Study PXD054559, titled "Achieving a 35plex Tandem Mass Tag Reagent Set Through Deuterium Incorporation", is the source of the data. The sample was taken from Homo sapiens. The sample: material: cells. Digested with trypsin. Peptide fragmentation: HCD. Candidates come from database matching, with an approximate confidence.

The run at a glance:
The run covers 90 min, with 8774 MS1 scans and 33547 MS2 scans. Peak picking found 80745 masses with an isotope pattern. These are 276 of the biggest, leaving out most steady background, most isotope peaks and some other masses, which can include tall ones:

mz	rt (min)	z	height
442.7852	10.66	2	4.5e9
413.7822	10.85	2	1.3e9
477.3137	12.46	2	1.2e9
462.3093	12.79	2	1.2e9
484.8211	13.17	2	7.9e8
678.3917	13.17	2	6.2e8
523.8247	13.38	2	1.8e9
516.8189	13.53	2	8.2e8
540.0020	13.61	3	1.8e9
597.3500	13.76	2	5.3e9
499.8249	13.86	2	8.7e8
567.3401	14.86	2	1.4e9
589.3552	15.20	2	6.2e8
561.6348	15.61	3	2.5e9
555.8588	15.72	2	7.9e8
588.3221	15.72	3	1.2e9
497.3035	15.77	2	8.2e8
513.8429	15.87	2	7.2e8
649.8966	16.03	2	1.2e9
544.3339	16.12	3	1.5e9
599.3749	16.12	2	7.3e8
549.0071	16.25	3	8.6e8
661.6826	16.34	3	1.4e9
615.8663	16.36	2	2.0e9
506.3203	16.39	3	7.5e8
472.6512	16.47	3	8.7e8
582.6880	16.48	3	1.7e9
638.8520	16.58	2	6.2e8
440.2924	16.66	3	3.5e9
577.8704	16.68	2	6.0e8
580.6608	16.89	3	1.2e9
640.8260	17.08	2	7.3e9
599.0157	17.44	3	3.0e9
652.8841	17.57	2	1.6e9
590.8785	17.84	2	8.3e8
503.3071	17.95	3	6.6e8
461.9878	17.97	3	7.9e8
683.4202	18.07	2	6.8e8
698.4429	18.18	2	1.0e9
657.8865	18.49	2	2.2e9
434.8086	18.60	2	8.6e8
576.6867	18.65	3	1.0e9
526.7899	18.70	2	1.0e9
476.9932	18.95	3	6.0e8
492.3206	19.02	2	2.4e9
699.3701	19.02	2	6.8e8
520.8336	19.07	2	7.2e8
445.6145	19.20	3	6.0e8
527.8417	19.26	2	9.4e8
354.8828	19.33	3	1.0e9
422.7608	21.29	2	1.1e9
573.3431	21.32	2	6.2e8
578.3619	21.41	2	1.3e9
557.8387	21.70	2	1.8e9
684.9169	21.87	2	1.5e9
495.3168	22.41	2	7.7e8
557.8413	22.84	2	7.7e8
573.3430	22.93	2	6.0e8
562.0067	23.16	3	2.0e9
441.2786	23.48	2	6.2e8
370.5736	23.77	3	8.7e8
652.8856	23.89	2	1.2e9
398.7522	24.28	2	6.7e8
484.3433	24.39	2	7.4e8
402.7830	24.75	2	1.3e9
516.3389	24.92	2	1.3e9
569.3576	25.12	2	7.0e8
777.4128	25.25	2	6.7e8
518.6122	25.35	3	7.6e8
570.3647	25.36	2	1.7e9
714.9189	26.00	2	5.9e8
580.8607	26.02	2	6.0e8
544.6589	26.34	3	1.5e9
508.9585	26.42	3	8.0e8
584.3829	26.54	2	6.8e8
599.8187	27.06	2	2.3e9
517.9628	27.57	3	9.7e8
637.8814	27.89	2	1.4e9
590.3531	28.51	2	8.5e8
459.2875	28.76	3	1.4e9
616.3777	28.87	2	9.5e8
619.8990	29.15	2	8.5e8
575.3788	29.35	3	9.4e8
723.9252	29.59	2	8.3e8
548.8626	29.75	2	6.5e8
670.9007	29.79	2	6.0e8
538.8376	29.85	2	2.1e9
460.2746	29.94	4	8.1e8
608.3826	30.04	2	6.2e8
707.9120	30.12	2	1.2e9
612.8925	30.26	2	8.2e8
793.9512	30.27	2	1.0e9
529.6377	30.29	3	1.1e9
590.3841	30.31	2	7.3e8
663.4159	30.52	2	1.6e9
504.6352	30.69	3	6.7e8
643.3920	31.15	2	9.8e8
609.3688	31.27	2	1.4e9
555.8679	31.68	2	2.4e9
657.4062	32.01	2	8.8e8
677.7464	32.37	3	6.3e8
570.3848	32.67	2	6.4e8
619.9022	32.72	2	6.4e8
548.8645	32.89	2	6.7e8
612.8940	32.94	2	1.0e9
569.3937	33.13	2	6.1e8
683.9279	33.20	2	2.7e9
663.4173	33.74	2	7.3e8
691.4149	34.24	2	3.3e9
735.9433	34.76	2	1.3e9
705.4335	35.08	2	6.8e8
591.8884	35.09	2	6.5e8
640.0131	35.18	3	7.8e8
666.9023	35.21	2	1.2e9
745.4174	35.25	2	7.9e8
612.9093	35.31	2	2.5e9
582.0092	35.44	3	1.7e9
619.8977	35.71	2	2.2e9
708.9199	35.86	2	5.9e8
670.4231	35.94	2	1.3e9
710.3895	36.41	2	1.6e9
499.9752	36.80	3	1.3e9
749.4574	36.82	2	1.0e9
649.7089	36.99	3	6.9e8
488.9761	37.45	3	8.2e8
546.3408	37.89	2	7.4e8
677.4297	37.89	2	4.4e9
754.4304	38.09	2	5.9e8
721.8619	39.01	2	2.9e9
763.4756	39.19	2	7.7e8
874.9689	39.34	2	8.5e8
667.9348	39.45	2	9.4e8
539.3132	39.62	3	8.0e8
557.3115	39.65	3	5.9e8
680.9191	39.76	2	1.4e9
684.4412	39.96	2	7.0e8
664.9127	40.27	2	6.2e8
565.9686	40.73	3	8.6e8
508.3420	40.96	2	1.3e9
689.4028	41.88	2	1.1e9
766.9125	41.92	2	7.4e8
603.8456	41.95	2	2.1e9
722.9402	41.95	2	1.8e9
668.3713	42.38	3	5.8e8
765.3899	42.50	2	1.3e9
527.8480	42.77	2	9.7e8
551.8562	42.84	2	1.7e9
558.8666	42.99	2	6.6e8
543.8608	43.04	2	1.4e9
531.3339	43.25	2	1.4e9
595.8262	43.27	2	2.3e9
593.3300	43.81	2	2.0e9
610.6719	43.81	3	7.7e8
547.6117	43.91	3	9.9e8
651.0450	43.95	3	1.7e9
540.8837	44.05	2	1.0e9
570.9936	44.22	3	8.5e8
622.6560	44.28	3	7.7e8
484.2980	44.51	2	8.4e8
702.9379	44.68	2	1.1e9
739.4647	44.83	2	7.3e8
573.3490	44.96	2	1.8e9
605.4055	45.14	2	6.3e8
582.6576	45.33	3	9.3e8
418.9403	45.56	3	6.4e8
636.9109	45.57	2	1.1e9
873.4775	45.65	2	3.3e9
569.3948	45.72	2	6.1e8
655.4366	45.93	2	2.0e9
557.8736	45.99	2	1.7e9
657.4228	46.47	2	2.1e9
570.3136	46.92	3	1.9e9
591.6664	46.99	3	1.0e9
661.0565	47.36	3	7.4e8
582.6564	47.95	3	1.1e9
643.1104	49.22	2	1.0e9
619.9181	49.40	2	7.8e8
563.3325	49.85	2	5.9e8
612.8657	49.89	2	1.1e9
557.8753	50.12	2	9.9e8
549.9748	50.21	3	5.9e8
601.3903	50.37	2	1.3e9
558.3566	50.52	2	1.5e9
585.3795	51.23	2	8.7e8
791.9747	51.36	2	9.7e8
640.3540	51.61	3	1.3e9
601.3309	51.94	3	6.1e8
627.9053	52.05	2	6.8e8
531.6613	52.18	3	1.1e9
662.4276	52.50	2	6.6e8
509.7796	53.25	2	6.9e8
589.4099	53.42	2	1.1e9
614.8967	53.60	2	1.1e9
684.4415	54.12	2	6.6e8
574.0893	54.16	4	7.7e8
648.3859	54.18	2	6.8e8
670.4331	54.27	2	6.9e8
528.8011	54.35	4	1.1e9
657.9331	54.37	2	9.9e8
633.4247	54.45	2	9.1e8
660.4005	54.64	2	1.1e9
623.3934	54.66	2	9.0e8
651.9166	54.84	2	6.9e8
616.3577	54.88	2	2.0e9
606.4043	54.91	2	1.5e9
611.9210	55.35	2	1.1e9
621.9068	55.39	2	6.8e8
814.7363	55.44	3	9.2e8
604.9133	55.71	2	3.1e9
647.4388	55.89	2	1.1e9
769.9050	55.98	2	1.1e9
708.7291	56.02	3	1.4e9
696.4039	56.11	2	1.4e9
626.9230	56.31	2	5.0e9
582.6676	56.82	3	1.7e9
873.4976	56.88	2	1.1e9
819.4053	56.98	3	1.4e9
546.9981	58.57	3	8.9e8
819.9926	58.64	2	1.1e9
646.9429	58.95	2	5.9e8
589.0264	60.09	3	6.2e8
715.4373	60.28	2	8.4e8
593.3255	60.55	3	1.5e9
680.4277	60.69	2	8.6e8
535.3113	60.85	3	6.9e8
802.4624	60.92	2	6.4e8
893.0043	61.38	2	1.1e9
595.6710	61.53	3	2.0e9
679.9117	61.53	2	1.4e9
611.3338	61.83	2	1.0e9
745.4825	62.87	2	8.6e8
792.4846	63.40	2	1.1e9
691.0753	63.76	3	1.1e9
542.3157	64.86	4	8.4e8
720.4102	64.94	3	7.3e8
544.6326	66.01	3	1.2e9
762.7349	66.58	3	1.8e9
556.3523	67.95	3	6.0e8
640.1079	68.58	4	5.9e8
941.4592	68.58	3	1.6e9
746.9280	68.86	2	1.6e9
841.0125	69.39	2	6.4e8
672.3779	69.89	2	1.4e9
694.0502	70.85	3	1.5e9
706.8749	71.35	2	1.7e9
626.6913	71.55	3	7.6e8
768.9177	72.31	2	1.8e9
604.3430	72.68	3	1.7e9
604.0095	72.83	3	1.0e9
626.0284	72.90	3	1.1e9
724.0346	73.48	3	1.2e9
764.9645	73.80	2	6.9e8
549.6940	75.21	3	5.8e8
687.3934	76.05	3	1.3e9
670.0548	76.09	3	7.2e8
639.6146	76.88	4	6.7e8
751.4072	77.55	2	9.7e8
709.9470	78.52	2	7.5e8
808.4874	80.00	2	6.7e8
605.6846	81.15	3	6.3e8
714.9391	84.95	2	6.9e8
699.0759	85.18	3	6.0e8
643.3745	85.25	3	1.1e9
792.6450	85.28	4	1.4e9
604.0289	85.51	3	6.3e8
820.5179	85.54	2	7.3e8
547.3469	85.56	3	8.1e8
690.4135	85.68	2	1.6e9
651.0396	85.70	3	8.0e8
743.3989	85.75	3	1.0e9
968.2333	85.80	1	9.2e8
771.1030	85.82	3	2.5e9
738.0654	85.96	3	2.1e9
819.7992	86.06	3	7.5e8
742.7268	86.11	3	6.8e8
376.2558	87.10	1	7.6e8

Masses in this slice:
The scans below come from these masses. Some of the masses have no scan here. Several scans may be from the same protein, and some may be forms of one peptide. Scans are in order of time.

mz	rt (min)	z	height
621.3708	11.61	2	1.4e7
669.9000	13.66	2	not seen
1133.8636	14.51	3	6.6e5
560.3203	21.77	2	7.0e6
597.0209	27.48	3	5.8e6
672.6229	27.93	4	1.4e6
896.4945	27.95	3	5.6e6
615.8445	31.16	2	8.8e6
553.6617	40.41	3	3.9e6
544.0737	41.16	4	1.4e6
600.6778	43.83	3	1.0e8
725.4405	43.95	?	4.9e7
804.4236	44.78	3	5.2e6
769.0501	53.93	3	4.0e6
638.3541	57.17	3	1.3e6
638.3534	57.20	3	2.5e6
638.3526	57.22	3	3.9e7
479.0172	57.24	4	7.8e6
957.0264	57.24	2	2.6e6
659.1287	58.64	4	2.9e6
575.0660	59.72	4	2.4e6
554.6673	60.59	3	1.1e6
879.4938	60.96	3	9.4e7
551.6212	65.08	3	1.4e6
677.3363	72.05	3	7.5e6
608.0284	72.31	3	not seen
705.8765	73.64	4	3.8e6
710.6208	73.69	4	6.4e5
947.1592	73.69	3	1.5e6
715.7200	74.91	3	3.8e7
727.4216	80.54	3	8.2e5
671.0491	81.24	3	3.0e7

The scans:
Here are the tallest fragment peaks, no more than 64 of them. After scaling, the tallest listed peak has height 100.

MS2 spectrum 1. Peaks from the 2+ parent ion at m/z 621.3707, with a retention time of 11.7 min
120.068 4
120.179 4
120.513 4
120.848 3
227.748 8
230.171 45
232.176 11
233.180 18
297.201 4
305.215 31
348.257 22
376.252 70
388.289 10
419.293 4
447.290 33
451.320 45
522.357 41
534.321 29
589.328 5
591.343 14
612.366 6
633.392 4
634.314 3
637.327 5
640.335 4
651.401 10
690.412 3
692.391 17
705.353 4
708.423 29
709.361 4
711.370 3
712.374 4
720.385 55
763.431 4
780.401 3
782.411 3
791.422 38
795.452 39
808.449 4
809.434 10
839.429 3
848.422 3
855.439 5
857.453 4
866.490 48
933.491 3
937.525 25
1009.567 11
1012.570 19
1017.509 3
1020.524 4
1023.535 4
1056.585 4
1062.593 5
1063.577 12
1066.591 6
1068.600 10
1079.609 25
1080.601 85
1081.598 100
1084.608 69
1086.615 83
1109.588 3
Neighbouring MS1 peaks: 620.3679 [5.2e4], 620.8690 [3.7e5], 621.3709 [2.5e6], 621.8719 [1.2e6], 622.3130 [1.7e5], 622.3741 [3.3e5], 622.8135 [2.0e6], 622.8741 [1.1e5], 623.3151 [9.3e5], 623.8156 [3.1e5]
Proposed sequence: (tmtpro)-AASGEAK(tmtpro) - 0.99
Assignments:
ion	m/z
intact tag	305.215
a_1+	348.257
b_1+	376.252
a_2+	419.293
b_2+	447.290
y_1+	451.320
y_2+	522.357
b_3+	534.321
b_4+	591.343
prec-H2O++	612.366
y_3-H2O+	633.392
y_3+	651.401
y_4-H2O+	690.412
a_5+	692.391
y_4+	708.423
b_5+	720.385
a_6+	763.431
b_6+	791.422
y_5+	795.452
y_6+	866.490

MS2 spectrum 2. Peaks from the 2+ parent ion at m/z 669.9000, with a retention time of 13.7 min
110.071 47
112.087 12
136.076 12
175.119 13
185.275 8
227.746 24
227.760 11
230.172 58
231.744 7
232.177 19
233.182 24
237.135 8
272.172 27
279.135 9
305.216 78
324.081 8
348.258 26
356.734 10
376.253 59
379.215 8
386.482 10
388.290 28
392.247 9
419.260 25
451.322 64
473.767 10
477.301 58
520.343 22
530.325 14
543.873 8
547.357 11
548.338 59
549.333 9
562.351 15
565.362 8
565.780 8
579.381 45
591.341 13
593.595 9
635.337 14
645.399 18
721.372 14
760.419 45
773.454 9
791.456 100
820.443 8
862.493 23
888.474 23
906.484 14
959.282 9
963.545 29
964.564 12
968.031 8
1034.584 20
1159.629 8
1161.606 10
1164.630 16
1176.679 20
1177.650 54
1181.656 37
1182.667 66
Proposed sequence: (tmtpro)-ATAPDQK(tmtpro) - 0.99
Assignments:
ion	m/z
intact tag	305.216
a_1+	348.258
b_1+	376.253
y_1+	451.322
y_6-NH3++	473.767
b_2+	477.301
a_3+	520.343
b_3-H2O+	530.325
b_3+	548.338
y_2-NH3+	562.351
y_2+	579.381
b_4+	645.399
b_5+	760.419
y_4-H2O+	773.454
y_4+	791.456
y_5+	862.493
b_6+	888.474
y_6+	963.545

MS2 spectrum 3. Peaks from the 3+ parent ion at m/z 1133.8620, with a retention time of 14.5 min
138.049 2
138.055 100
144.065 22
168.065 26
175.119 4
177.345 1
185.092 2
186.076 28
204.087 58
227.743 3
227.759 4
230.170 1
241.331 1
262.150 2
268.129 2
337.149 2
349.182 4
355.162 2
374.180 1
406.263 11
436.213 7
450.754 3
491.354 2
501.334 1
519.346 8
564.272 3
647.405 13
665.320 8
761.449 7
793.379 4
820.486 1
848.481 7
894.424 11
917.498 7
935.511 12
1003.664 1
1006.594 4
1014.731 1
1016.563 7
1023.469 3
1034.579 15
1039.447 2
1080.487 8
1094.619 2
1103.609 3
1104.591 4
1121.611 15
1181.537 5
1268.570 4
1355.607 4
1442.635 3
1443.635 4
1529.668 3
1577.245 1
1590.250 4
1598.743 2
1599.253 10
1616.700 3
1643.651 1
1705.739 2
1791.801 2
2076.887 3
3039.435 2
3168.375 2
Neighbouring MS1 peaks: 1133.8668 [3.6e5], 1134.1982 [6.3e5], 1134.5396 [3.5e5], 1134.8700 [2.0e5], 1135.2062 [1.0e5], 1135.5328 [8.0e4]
Proposed sequence: unknown

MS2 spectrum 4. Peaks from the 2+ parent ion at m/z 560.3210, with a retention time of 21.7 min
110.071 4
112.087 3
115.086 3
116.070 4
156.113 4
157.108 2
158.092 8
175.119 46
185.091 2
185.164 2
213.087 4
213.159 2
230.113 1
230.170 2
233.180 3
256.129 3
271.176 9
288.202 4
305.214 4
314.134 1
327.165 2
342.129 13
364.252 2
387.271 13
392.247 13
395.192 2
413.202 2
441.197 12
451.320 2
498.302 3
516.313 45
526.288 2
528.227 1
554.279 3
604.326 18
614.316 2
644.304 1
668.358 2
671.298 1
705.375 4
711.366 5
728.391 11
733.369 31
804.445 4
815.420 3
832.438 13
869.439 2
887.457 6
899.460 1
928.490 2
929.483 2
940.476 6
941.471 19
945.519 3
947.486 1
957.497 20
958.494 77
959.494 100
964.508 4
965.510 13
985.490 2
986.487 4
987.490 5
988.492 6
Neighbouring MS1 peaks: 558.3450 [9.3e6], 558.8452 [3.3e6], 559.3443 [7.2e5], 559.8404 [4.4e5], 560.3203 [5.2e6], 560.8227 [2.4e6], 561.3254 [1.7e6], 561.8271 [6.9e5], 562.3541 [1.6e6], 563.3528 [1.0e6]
Proposed sequence: (tmtpro)-SPDEVLR - 0.98
Assignments:
ion	m/z
imm. R-NH3	112.087
y_1-H2O+	157.108
y_1-NH3+	158.092
y_1+	175.119
y_2-NH3+	271.176
y_2+	288.202
intact tag	305.214
internal-PDE	342.129
a_1+	364.252
y_3+	387.271
b_1+	392.247
internal-PDEV	441.197
y_4-H2O+	498.302
y_4+	516.313
internal-PDEVL	554.279
b_3+	604.326
y_5-NH3+	614.316
a_4+	705.375
y_6-NH3+	711.366
y_6+	728.391
b_4+	733.369
a_5+	804.445
b_5+	832.438
b_6+	945.519

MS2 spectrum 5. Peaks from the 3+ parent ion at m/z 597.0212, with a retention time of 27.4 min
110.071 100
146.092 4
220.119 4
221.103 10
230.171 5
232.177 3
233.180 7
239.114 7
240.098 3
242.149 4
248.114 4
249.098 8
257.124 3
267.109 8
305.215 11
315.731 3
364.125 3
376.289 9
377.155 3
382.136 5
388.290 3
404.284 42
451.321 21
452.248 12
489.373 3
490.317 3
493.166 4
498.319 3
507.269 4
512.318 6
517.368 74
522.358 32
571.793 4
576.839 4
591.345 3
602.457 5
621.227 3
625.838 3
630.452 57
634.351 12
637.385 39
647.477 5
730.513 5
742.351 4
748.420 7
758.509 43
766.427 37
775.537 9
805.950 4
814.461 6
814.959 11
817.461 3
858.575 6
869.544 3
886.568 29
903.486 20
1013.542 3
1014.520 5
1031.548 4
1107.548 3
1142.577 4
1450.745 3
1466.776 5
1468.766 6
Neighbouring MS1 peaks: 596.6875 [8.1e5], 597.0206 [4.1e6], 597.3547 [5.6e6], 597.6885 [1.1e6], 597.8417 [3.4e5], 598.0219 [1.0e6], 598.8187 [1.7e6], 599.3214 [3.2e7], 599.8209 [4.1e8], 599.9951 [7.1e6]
Proposed sequence: (tmtpro)-VLIQQHEDAK(tmtpro) - 0.99
Assignments:
ion	m/z
imm. H	110.071
internal-HE-CO	239.114
internal-IQ	242.149
internal-HE-H2O	249.098
internal-QQ	257.124
internal-HE	267.109
intact tag	305.215
internal-HED-H2O	364.125
a_1+	376.289
internal-HED	382.136
b_1+	404.284
y_1+	451.321
y_5++	452.248
a_2+	489.373
y_6-H2O++	507.269
b_6++	512.318
b_2+	517.368
y_2+	522.358
y_7-NH3++	571.793
b_7++	576.839
prec-NH3+++	591.345
a_3+	602.457
b_8-NH3++	625.838
b_3+	630.452
b_8++	634.351
y_3+	637.385
a_4+	730.513
y_4-H2O+	748.420
b_4+	758.509
y_4+	766.427
a_5+	858.575
b_5-NH3+	869.544
b_5+	886.568
y_5+	903.486
y_6-H2O+	1013.542
y_6-NH3+	1014.520
y_6+	1031.548
y_7-NH3+	1142.577

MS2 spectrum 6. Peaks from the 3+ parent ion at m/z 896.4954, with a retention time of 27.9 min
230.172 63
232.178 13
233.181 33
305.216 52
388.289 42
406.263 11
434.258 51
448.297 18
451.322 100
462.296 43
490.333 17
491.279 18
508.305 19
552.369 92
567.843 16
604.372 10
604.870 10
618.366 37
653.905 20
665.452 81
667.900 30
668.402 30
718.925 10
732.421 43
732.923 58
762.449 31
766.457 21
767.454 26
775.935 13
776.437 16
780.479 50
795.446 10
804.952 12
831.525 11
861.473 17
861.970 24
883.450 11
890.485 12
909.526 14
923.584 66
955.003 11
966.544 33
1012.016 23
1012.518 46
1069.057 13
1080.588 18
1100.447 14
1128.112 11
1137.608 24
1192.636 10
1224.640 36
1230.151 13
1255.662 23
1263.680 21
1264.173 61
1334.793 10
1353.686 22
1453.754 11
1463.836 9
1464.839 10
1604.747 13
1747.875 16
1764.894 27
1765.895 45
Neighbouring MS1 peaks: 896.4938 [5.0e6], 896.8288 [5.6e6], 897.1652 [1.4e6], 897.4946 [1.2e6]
Proposed sequence: (tmtpro)-EGK(tmtpro)PGGTVESGNGEDLTK(tmtpro) - 0.99
Assignments:
ion	m/z
intact tag	305.216
a_1+	406.263
b_1+	434.258
y_1+	451.322
b_3++	462.296
internal-GK(tmtpro)	490.333
b_2+	491.279
y_2+	552.369
b_6++	567.843
b_7++	618.366
y_3+	665.452
b_8++	667.900
b_8++ iso1	668.402
b_9++	732.421
b_9++ iso1	732.923
b_10++	775.935
b_10++ iso1	776.437
y_4+	780.479
b_11-H2O++	795.446
b_12++	861.473
b_12++ iso1	861.970
prec-H2O+++	890.485
y_5+	909.526
b_3+	923.584
y_6+	966.544
b_15++	1012.016
b_15++ iso1	1012.518
y_7+	1080.588
y_8+	1137.608
y_9+	1224.640
b_8+	1334.793
y_10+	1353.686
b_9+	1463.836
b_9+ iso1	1464.839
y_15-NH3+	1747.875
y_15+	1764.894
y_15+ iso1	1765.895

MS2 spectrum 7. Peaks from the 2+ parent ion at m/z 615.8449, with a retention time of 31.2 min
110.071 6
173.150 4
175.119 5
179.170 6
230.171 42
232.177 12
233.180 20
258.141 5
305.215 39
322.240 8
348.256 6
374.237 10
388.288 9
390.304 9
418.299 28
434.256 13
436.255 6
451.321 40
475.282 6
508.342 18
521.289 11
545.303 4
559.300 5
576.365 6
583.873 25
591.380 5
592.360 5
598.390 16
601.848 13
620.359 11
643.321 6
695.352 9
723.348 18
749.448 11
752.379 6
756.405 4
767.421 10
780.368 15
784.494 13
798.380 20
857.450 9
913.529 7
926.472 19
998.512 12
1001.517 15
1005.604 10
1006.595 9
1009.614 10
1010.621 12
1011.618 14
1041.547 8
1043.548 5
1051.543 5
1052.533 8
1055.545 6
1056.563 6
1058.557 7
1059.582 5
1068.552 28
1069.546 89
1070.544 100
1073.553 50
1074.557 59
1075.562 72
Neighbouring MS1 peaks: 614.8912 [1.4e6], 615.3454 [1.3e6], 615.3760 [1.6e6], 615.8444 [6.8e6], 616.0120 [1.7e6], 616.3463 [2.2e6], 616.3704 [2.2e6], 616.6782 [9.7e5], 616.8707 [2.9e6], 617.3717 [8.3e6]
Proposed sequence: no reliable match

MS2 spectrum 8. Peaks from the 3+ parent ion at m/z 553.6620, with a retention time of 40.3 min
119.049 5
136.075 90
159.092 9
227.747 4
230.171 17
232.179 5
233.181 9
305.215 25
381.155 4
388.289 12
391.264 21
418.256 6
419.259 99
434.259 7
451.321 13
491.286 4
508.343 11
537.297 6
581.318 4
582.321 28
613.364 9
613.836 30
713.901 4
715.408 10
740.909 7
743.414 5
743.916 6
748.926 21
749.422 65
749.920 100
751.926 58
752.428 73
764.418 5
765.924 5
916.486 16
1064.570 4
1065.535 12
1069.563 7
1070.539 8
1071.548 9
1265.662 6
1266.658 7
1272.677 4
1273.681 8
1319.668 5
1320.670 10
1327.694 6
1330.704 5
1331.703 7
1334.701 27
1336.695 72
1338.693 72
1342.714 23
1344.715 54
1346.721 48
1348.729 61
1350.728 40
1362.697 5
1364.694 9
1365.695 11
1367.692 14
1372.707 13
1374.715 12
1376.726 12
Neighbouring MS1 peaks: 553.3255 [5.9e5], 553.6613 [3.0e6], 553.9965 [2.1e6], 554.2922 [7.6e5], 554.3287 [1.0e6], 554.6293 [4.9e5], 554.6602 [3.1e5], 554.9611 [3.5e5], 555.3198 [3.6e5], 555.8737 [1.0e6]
Proposed sequence: not identified

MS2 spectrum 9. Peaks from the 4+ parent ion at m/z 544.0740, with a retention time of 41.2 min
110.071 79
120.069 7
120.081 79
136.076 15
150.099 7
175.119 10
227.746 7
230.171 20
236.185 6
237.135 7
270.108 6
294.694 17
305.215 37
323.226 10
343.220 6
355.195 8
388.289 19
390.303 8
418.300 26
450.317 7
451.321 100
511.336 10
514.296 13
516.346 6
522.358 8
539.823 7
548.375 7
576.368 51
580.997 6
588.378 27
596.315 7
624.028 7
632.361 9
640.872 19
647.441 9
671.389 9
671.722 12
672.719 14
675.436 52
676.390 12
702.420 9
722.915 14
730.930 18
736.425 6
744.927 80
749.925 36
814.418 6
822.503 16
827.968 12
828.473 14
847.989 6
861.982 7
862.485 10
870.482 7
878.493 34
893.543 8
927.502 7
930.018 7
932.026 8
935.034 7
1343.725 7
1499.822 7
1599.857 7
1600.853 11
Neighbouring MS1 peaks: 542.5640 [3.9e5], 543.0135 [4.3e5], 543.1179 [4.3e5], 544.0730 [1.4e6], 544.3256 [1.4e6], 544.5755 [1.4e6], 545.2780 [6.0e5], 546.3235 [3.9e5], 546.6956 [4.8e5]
Proposed sequence: (tmtpro)-LTGVFAPRPSTGPHK(tmtpro) - 0.99
Assignments:
ion	m/z
imm. H	110.071
imm. F	120.081
y_2++	294.694
intact tag	305.215
y_3++	343.220
a_1+	390.303
b_1+	418.300
y_1+	451.321
y_7++	514.296
a_3+	548.375
b_3+	576.368
y_2+	588.378
internal-PRPSTG	596.315
y_9-NH3++	632.361
y_9++	640.872
a_4+	647.441
b_4+	675.436
y_10++	676.390
b_12++	744.927
y_11++	749.925
b_5+	822.503
y_13++	827.968
y_13++ iso1	828.473
b_14++	861.982
b_14++ iso1	862.485
y_14++	878.493
b_6+	893.543

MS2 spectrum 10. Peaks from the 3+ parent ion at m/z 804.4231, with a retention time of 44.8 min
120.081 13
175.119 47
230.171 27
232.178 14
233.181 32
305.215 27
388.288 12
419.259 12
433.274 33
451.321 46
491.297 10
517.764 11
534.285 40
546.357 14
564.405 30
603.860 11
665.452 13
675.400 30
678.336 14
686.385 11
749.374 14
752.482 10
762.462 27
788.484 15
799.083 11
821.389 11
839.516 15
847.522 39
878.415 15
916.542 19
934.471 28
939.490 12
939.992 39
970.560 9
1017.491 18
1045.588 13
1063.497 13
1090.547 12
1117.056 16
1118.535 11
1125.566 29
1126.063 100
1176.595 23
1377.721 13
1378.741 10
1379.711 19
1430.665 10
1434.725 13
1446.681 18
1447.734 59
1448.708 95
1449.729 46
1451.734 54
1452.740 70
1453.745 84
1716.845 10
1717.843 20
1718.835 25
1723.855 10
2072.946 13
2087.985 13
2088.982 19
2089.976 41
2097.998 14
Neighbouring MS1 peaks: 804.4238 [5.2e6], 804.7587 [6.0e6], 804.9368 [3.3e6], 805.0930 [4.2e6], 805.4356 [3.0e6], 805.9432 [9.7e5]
Proposed sequence: (tmtpro)-NDGSAERPYFMSSTLK(tmtpro) - 0.99
Assignments:
ion	m/z
imm. F	120.081
intact tag	305.215
b_1+	419.259
y_1+	451.321
b_7++	517.764
b_2+	534.285
y_2+	564.405
y_3+	665.452
b_4+	678.336
b_5+	749.374
y_4+	752.482
b_12-H2O++	821.389
y_5+	839.516
b_6+	878.415
y_14++	939.490
y_6+	970.560
b_7-NH3+	1017.491

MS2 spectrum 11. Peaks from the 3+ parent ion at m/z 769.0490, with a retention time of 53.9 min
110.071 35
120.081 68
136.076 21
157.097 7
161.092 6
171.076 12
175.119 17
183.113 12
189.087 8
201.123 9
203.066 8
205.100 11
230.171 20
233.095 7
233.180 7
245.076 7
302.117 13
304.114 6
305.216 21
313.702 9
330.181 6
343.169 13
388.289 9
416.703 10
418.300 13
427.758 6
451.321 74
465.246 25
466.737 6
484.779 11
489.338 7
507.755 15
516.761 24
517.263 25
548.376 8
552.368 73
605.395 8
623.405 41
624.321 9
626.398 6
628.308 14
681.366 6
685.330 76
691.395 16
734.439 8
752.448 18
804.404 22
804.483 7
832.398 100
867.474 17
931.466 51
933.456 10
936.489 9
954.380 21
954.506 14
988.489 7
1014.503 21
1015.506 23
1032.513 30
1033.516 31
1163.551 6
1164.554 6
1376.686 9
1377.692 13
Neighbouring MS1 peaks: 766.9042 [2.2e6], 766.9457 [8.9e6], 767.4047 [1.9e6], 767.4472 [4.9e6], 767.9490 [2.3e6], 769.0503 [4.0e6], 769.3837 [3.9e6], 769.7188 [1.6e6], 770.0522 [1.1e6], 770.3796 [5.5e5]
Proposed sequence: (tmtpro)-C(cam)YGFVTMSTSDEATK(tmtpro) - 0.99
Assignments:
ion	m/z
imm. F	120.081
imm. Y	136.076
internal-ST-CO	161.092
internal-ST-H2O	171.076
internal-VT-H2O	183.113
internal-ST	189.087
internal-VT	201.123
internal-SD	203.066
internal-TM-CO	205.100
internal-TM	233.095
internal-DE	245.076
internal-TSD	304.114
intact tag	305.216
y_1+	451.321
b_1+	465.246
y_2+	552.368
y_3-H2O+	605.395
y_3+	623.405
b_2+	628.308
b_3+	685.330
y_4-H2O+	734.439
y_4+	752.448
a_4+	804.404
b_4+	832.398
y_5+	867.474
b_5+	931.466
y_6-H2O+	936.489
y_6+	954.506
b_6-H2O+	1014.503
b_6-H2O+ iso1	1015.506
b_6+	1032.513
b_6+ iso1	1033.516
b_7+	1163.551
b_7+ iso1	1164.554

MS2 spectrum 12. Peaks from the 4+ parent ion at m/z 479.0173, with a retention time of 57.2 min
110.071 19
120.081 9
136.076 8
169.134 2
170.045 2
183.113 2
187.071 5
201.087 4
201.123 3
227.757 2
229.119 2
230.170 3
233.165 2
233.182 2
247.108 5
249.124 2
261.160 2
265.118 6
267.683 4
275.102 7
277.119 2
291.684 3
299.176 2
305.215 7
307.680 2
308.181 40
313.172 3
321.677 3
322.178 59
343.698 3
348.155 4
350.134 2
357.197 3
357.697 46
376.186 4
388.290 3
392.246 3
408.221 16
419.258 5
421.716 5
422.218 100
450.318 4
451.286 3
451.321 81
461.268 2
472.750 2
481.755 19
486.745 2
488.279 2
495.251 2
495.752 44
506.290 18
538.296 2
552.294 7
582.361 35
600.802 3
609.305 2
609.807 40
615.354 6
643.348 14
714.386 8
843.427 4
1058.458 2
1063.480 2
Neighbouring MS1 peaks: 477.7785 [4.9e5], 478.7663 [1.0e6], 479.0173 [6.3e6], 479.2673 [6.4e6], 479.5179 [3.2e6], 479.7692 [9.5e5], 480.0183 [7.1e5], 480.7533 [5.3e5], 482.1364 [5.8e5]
Proposed sequence: (tmtpro)-NSHAEFLDIMK(tmtpro) - 0.99
Assignments:
ion	m/z
imm. H	110.071
imm. F	120.081
internal-AE	201.087
internal-LD-CO	201.123
internal-LD	229.119
internal-FL-CO	233.165
internal-EF-CO	249.124
internal-FL	261.160
internal-EF	277.119
y_2++	291.684
intact tag	305.215
b_3-H2O++	313.172
b_3++	322.178
internal-AEF	348.155
b_4++	357.697
internal-FLD	376.186
b_1+	419.258
b_5++	422.218
y_1+	451.321
b_6-H2O++	486.745
b_2-H2O+	488.279
b_6++	495.752
b_2+	506.290
b_7++	552.294
y_2+	582.361
b_8-H2O++	600.802
b_8++	609.807
a_3+	615.354
b_3+	643.348
b_4+	714.386
b_5+	843.427

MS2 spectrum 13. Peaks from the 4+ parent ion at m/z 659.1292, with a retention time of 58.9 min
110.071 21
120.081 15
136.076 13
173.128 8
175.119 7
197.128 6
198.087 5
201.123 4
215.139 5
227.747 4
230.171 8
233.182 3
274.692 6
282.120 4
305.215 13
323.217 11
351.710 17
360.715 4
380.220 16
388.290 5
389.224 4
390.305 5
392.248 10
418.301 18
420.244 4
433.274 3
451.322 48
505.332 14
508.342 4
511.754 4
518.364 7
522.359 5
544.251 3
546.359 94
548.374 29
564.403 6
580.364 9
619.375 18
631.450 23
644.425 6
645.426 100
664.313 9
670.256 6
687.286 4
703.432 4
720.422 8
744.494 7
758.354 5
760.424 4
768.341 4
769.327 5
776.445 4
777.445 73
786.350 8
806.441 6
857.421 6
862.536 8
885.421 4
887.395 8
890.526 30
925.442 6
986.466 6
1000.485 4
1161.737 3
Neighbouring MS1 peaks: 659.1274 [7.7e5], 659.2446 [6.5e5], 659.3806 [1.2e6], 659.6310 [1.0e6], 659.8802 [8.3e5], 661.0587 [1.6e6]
Proposed sequence: (tmtpro)-SLNTGIITVQNYGSHVPPK(tmtpro) - 0.99
Assignments:
ion	m/z
imm. H	110.071
imm. Y	136.076
internal-TV-CO	173.128
internal-VP	197.128
internal-TV	201.123
internal-IT	215.139
y_2++	274.692
internal-GSH	282.120
intact tag	305.215
y_3++	323.217
b_1+	392.248
y_1+	451.322
b_2+	505.332
y_2+	548.374
b_3+	619.375
y_3+	645.426
b_4+	720.422
y_4+	744.494
b_5-NH3+	760.424
b_5+	777.445
a_6+	862.536
b_6+	890.526

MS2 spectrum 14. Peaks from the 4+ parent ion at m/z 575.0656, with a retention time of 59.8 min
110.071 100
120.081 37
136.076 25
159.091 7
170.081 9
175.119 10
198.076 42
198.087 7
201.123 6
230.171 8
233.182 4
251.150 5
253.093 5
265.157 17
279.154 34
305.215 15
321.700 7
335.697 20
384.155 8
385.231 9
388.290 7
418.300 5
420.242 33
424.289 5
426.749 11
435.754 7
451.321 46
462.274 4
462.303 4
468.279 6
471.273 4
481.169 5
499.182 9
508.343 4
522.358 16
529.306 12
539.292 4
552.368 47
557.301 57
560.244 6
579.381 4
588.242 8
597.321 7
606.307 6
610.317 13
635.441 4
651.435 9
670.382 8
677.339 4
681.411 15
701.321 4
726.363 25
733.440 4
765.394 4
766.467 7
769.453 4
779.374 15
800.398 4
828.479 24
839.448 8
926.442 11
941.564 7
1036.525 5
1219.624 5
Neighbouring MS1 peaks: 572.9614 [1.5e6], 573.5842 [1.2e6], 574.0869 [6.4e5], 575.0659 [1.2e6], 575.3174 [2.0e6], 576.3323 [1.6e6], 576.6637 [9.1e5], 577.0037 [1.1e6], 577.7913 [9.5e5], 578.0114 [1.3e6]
Proposed sequence: (tmtpro)-DHLVTAYN(deam)HLFETK(tmtpro) - 0.98
Assignments:
ion	m/z
imm. H	110.071
imm. F	120.081
imm. Y	136.076
internal-VT	201.123
internal-HL	251.150
internal-N(deam)H	253.093
b_2++	279.154
intact tag	305.215
b_3++	335.697
b_4++	385.231
b_1+	420.242
b_5-H2O++	426.749
b_5++	435.754
y_1+	451.321
b_6++	471.273
a_2+	529.306
b_2-H2O+	539.292
y_2+	552.368
b_2+	557.301
b_8++	610.317
b_3+	670.382
y_3+	681.411
b_4+	769.453
y_4+	828.479
y_5+	941.564
b_8+	1219.624

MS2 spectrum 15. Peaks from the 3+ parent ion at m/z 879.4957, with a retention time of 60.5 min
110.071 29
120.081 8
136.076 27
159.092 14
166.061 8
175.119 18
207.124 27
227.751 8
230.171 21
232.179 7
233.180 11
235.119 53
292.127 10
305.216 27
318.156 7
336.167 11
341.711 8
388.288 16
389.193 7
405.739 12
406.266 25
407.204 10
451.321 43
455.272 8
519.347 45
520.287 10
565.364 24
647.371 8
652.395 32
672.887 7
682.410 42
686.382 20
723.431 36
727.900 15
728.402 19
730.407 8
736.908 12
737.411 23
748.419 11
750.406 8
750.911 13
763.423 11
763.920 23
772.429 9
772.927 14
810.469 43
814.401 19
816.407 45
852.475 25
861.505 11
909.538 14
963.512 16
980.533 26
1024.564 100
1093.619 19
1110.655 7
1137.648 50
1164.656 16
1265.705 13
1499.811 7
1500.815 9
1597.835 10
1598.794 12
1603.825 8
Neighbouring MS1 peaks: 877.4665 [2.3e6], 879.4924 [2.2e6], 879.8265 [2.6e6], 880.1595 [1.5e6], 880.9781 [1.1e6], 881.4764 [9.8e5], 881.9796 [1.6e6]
Proposed sequence: (tmtpro)-TIYQVDLPHTAIQEASNK(tmtpro) - 0.90
Assignments:
ion	m/z
imm. H	110.071
imm. Y	136.076
internal-PH-CO	207.124
internal-PH	235.119
internal-YQ	292.127
intact tag	305.216
internal-PHT-H2O	318.156
internal-PHT	336.167
b_1+	406.266
internal-PHTA	407.204
y_1+	451.321
b_2+	519.347
internal-PHTAI	520.287
y_2+	565.364
y_3+	652.395
b_3+	682.410
b_9++	686.382
y_4+	723.431
b_10-H2O++	727.900
b_10-NH3++	728.402
b_10++	736.908
y_11++	750.406
y_11++ iso1	750.911
b_11-H2O++	763.423
b_11-NH3++	763.920
b_11++	772.429
b_11++ iso1	772.927
b_4+	810.469
y_5+	852.475
b_5+	909.538
y_6-NH3+	963.512
y_6+	980.533
b_6+	1024.564
y_7+	1093.619
b_7+	1137.648
y_8+	1164.656
y_9+	1265.705
y_11+	1499.811
y_11+ iso1	1500.815

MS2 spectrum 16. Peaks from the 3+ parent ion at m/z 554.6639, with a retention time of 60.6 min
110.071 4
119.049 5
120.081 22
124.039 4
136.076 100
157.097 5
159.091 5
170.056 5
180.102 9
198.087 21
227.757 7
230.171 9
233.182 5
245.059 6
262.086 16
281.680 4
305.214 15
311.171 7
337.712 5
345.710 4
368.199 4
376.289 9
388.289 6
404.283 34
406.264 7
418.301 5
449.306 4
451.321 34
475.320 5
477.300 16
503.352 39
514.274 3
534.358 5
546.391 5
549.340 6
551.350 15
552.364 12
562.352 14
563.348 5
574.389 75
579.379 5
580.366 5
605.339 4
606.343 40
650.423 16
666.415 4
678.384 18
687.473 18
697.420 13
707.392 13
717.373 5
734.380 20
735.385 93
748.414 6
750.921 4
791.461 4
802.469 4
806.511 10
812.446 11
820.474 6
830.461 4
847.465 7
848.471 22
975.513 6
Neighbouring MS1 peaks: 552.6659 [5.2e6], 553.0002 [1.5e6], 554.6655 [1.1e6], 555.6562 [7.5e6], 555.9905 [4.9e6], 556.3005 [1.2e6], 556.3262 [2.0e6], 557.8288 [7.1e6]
Proposed sequence: no peptide assigned

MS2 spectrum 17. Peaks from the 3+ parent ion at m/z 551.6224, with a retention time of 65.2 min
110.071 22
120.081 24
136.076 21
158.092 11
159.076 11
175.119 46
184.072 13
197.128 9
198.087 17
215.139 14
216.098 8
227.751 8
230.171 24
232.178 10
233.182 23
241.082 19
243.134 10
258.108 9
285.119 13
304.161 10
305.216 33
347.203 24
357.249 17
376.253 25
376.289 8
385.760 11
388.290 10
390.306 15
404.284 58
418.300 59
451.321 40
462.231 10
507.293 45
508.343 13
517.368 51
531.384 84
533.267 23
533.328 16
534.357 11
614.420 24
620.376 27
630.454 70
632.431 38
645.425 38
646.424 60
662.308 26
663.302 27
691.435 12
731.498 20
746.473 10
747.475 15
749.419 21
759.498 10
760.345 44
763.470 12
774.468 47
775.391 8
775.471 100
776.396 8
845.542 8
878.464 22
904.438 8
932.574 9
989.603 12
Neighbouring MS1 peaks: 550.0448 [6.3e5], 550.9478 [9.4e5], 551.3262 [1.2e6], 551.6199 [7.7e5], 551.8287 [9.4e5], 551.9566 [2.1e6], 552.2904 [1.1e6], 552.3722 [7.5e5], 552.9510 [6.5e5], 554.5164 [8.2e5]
Proposed sequence: (tmtpro)-AMLEELEADTAR - 0.99
Assignments:
ion	m/z
y_1-NH3+	158.092
y_1+	175.119
intact tag	305.216
y_3+	347.203
b_1+	376.253
y_4+	462.231
b_2+	507.293
y_5+	533.267
b_3+	620.376
y_6+	662.308
b_4+	749.419
y_7+	775.391
b_5+	878.464
y_8+	904.438

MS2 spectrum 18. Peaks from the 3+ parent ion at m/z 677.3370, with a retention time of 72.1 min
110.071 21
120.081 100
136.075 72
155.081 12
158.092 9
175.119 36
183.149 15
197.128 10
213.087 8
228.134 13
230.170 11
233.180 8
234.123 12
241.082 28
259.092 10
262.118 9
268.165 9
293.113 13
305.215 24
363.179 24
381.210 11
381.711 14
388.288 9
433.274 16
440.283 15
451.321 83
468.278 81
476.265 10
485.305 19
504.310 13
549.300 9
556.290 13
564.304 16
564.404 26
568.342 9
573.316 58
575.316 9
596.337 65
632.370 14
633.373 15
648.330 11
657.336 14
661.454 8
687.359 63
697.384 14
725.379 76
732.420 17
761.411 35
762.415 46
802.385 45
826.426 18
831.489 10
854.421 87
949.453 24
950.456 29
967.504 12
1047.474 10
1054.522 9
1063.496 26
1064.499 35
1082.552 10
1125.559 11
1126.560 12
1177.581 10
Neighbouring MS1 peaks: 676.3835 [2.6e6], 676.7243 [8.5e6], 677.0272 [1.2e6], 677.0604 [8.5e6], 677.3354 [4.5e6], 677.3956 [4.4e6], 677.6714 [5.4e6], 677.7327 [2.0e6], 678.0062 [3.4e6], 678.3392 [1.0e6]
Proposed sequence: (tmtpro)-YQEELNFDNPLGMR - 0.99
Assignments:
ion	m/z
imm. F	120.081
imm. Y	136.075
y_1-NH3+	158.092
y_1+	175.119
internal-LN	228.134
internal-NF-CO	234.123
internal-EE-H2O	241.082
internal-EE	259.092
internal-NF	262.118
internal-PLG	268.165
intact tag	305.215
y_3+	363.179
a_1+	440.283
b_1+	468.278
y_4+	476.265
y_5-NH3+	556.290
a_2+	568.342
y_5+	573.316
b_2+	596.337
y_6+	687.359
a_3+	697.384
b_3+	725.379
y_7+	802.385
a_4+	826.426
b_4+	854.421
y_8+	949.453
y_8+ iso1	950.456
b_5+	967.504
y_9+	1063.496

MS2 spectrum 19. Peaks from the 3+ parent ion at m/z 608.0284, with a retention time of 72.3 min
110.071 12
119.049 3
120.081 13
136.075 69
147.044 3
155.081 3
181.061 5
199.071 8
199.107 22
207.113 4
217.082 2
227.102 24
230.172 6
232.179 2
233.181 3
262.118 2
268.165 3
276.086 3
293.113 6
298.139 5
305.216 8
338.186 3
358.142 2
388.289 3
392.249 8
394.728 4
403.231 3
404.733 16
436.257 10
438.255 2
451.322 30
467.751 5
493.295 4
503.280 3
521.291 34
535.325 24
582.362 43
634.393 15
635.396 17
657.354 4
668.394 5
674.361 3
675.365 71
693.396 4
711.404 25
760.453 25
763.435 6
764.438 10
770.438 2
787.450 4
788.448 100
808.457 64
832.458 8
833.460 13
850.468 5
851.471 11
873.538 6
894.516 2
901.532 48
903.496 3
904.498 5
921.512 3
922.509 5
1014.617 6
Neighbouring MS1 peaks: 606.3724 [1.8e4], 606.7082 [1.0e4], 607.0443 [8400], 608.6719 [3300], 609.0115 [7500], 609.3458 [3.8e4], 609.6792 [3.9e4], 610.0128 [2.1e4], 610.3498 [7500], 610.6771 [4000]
Proposed sequence: (tmtpro)-SEPGLLIPEMK(tmtpro) - 0.99
Assignments:
ion	m/z
internal-PG	155.081
internal-EP-CO	199.107
internal-EP	227.102
internal-PGL	268.165
intact tag	305.216
internal-PEM	358.142
b_1+	392.249
y_4++	404.733
y_1+	451.322
a_2+	493.295
b_2-H2O+	503.280
b_2+	521.291
y_2+	582.362
b_4-H2O+	657.354
b_4+	675.365
y_3-H2O+	693.396
y_3+	711.404
a_5+	760.453
b_5-H2O+	770.438
b_5+	788.448
y_4+	808.457
a_6+	873.538
b_6+	901.532
b_7+	1014.617

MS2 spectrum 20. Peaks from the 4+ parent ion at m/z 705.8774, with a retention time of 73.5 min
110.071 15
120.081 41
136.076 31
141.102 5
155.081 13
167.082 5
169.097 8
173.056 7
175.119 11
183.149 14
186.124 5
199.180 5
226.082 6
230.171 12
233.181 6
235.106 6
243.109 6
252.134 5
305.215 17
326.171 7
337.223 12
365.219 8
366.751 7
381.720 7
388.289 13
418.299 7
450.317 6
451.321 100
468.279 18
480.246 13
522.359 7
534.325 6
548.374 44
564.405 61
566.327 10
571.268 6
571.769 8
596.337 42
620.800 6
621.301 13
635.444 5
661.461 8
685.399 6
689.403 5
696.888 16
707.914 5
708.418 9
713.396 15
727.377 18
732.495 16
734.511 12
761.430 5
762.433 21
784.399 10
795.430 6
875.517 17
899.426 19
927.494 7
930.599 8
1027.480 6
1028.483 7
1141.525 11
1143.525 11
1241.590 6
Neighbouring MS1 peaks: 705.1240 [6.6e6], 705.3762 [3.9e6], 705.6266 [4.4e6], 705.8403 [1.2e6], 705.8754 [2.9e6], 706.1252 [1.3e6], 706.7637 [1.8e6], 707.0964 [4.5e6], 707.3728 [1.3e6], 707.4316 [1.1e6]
Proposed sequence: (tmtpro)-YQMGDQNVYPGPIDNSGLLK(tmtpro) selected as M+3 - 0.99
Assignments:
ion	m/z
imm. Y	136.076
internal-PGP	252.134
intact tag	305.215
internal-PID	326.171
internal-PGPI	365.219
y_1+	451.321
b_1+	468.279
internal-PGPID	480.246
y_2+	564.405
b_2+	596.337
y_11++	707.914
y_11++ iso1	708.418
b_3+	727.377
y_4+	734.511
b_4+	784.399
b_5+	899.426
b_6+	1027.480
b_6+ iso1	1028.483
b_7+	1141.525

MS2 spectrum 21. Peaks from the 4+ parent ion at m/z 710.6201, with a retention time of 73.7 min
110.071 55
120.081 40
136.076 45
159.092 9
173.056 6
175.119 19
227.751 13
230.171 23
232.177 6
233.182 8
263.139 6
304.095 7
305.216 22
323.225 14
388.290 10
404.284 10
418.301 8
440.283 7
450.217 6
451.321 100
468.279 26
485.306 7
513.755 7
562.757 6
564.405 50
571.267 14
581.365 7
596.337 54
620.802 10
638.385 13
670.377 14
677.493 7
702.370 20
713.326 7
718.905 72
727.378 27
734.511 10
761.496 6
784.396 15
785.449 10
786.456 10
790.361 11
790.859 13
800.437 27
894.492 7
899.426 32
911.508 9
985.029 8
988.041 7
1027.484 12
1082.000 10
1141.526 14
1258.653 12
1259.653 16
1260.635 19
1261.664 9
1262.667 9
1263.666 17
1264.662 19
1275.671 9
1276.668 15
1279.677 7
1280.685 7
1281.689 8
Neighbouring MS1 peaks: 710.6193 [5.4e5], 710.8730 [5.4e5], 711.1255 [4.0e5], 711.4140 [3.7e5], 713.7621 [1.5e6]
Proposed sequence: (tmtpro)-YQMGDQNVYPGPIDNSGLLK(tmtpro) with a sodium ion in place of a proton (+21.982 Da) (unlocalised) - 0.90
Assignments:
ion	m/z
imm. Y	136.076
internal-GD	173.056
internal-VY	263.139
internal-MGD	304.095
intact tag	305.216
a_1+	440.283
y_1+	451.321
b_1+	468.279
y_2+	564.405
b_2+	596.337
y_10++	670.377
y_3+	677.493
y_11++	718.905
b_3+	727.378
y_4+	734.511
b_4+	784.396
y_12++	800.437
b_5+	899.426
b_6+	1027.484
b_7+	1141.526

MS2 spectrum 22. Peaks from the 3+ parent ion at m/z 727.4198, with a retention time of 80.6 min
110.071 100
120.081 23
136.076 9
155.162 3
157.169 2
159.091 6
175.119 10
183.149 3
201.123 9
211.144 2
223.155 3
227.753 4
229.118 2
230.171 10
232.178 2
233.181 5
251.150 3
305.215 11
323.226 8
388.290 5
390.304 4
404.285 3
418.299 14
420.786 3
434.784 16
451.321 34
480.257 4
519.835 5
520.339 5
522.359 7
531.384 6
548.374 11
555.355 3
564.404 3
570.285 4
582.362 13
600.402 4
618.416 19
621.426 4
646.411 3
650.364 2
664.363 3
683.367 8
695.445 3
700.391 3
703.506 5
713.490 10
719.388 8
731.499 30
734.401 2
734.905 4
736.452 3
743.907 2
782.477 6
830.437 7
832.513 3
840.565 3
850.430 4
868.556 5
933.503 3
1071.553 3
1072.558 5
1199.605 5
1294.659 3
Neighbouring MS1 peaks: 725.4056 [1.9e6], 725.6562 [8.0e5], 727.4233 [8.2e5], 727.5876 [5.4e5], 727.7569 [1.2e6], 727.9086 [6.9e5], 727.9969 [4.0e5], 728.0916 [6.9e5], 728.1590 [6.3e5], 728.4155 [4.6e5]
Proposed sequence: (tmtpro)-LLSLHIGAC(cam)ESIMK(tmtpro) - 0.99
Assignments:
ion	m/z
imm. H	110.071
internal-LS	201.123
internal-LH-CO	223.155
internal-LH	251.150
intact tag	305.215
a_1+	390.304
b_1+	418.299
b_5++	434.784
y_1+	451.321
b_7++	519.835
b_7++ iso1	520.339
b_2+	531.384
b_8++	555.355
y_2+	582.362
b_3-H2O+	600.402
b_3+	618.416
y_3+	695.445
a_4+	703.506
b_4-H2O+	713.490
b_4+	731.499
b_11-H2O++	734.401
b_11-H2O++ iso1	734.905
y_4+	782.477
a_5+	840.565
b_5+	868.556
y_6+	1071.553
y_8+	1199.605

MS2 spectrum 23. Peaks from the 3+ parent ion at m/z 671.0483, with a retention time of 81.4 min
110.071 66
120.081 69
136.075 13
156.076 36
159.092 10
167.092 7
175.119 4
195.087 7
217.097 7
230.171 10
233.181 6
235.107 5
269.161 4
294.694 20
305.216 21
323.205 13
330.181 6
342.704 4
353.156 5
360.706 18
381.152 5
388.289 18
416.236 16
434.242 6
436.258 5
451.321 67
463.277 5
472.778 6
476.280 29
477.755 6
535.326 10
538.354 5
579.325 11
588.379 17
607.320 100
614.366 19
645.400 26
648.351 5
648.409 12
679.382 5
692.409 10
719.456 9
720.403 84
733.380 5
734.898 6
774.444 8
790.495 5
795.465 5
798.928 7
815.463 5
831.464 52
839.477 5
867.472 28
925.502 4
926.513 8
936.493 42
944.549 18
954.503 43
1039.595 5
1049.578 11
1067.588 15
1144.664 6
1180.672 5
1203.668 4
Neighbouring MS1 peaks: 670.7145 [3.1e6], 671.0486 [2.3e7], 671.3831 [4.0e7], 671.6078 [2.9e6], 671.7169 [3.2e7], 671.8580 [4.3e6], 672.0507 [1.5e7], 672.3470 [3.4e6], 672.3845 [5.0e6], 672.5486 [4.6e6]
Proposed sequence: (tmtpro)-GNMLFSLIGEGHK(tmtpro) - 0.99
Assignments:
ion	m/z
imm. H	110.071
imm. F	120.081
internal-GH-CO	167.092
internal-GH	195.087
internal-FS-H2O	217.097
internal-FS	235.107
y_2++	294.694
intact tag	305.216
y_3++	323.205
internal-GEGH	381.152
y_5++	416.236
y_1+	451.321
y_6++	472.778
b_2+	476.280
a_3+	579.325
y_2+	588.379
b_3+	607.320
y_3+	645.400
a_4+	692.409
b_4+	720.403
y_4+	774.444
y_5+	831.464
a_5+	839.477
b_5+	867.472
a_6+	926.513
b_6-H2O+	936.493
y_6+	944.549
b_6+	954.503
a_7+	1039.595
b_7-H2O+	1049.578
b_7+	1067.588
y_8+	1144.664
b_8+	1180.672

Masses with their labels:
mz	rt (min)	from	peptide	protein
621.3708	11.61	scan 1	(tmtpro)-AASGEAK(tmtpro)	H1-4 (or a close relative)
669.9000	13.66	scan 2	(tmtpro)-ATAPDQK(tmtpro)	SSNA1
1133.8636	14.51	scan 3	unknown	-
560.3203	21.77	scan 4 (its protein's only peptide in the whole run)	(tmtpro)-SPDEVLR	PHLDA2 (rests on one peptide)
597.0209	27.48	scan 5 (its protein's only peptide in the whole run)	(tmtpro)-VLIQQHEDAK(tmtpro)	SHROOM2 (rests on one peptide)
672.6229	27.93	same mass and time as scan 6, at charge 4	(tmtpro)-EGK(tmtpro)PGGTVESGNGEDLTK(tmtpro)	DBR1
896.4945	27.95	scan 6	(tmtpro)-EGK(tmtpro)PGGTVESGNGEDLTK(tmtpro)	DBR1
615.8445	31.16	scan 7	unknown	-
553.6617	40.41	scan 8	unknown	-
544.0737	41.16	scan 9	(tmtpro)-LTGVFAPRPSTGPHK(tmtpro)	RPS4X (or a close relative)
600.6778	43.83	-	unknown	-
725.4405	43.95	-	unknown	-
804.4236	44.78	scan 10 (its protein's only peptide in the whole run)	(tmtpro)-NDGSAERPYFMSSTLK(tmtpro)	SLC44A2 (rests on one peptide)
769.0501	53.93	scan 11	(tmtpro)-C(cam)YGFVTMSTSDEATK(tmtpro)	SAFB2
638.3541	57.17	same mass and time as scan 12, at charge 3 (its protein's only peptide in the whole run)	(tmtpro)-NSHAEFLDIMK(tmtpro)	TATDN1 (rests on one peptide)
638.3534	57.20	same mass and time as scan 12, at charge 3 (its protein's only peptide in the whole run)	(tmtpro)-NSHAEFLDIMK(tmtpro)	TATDN1 (rests on one peptide)
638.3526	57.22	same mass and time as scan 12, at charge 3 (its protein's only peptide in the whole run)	(tmtpro)-NSHAEFLDIMK(tmtpro)	TATDN1 (rests on one peptide)
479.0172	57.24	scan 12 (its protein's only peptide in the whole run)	(tmtpro)-NSHAEFLDIMK(tmtpro)	TATDN1 (rests on one peptide)
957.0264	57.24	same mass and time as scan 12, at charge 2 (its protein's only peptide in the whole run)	(tmtpro)-NSHAEFLDIMK(tmtpro)	TATDN1 (rests on one peptide)
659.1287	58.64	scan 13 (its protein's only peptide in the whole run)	(tmtpro)-SLNTGIITVQNYGSHVPPK(tmtpro)	ADAM10 (rests on one peptide)
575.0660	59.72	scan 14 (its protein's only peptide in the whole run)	(tmtpro)-DHLVTAYN(deam)HLFETK(tmtpro)	FKBP3 (rests on one peptide)
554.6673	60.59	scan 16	unknown	-
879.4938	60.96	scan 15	(tmtpro)-TIYQVDLPHTAIQEASNK(tmtpro)	PLEKHM2
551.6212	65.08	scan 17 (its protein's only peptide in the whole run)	(tmtpro)-AMLEELEADTAR	TRIM62 (rests on one peptide)
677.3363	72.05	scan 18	(tmtpro)-YQEELNFDNPLGMR	USP15
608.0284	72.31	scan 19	(tmtpro)-SEPGLLIPEMK(tmtpro)	PLEKHM2
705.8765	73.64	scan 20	(tmtpro)-YQMGDQNVYPGPIDNSGLLK(tmtpro) selected as M+3	USP15
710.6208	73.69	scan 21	(tmtpro)-YQMGDQNVYPGPIDNSGLLK(tmtpro) and a sodium ion in place of a proton (+21.982 Da), position not fixed by the fragments	USP15
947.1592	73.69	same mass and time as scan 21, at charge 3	(tmtpro)-YQMGDQNVYPGPIDNSGLLK(tmtpro) + a sodium ion in place of a proton (+21.982 Da) (site open)	USP15
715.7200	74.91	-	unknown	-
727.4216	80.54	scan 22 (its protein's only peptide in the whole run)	(tmtpro)-LLSLHIGAC(cam)ESIMK(tmtpro)	VPS33B (rests on one peptide)
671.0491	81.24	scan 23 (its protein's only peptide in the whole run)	(tmtpro)-GNMLFSLIGEGHK(tmtpro)	NHLRC2 (rests on one peptide)

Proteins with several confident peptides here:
- Scans 15 and 19: 2 peptides of Pleckstrin homology domain-containing family M member 2 (PLEKHM2, Q8IWE5). These scans cover residues 389-399 and 971-988 of its 1019 residues.
- Scans 18, 20 and 21: 2 peptides of Ubiquitin carboxyl-terminal hydrolase 15 (USP15, Q9Y4E8). These scans cover residues 53-72 and 322-335 of its 981 residues.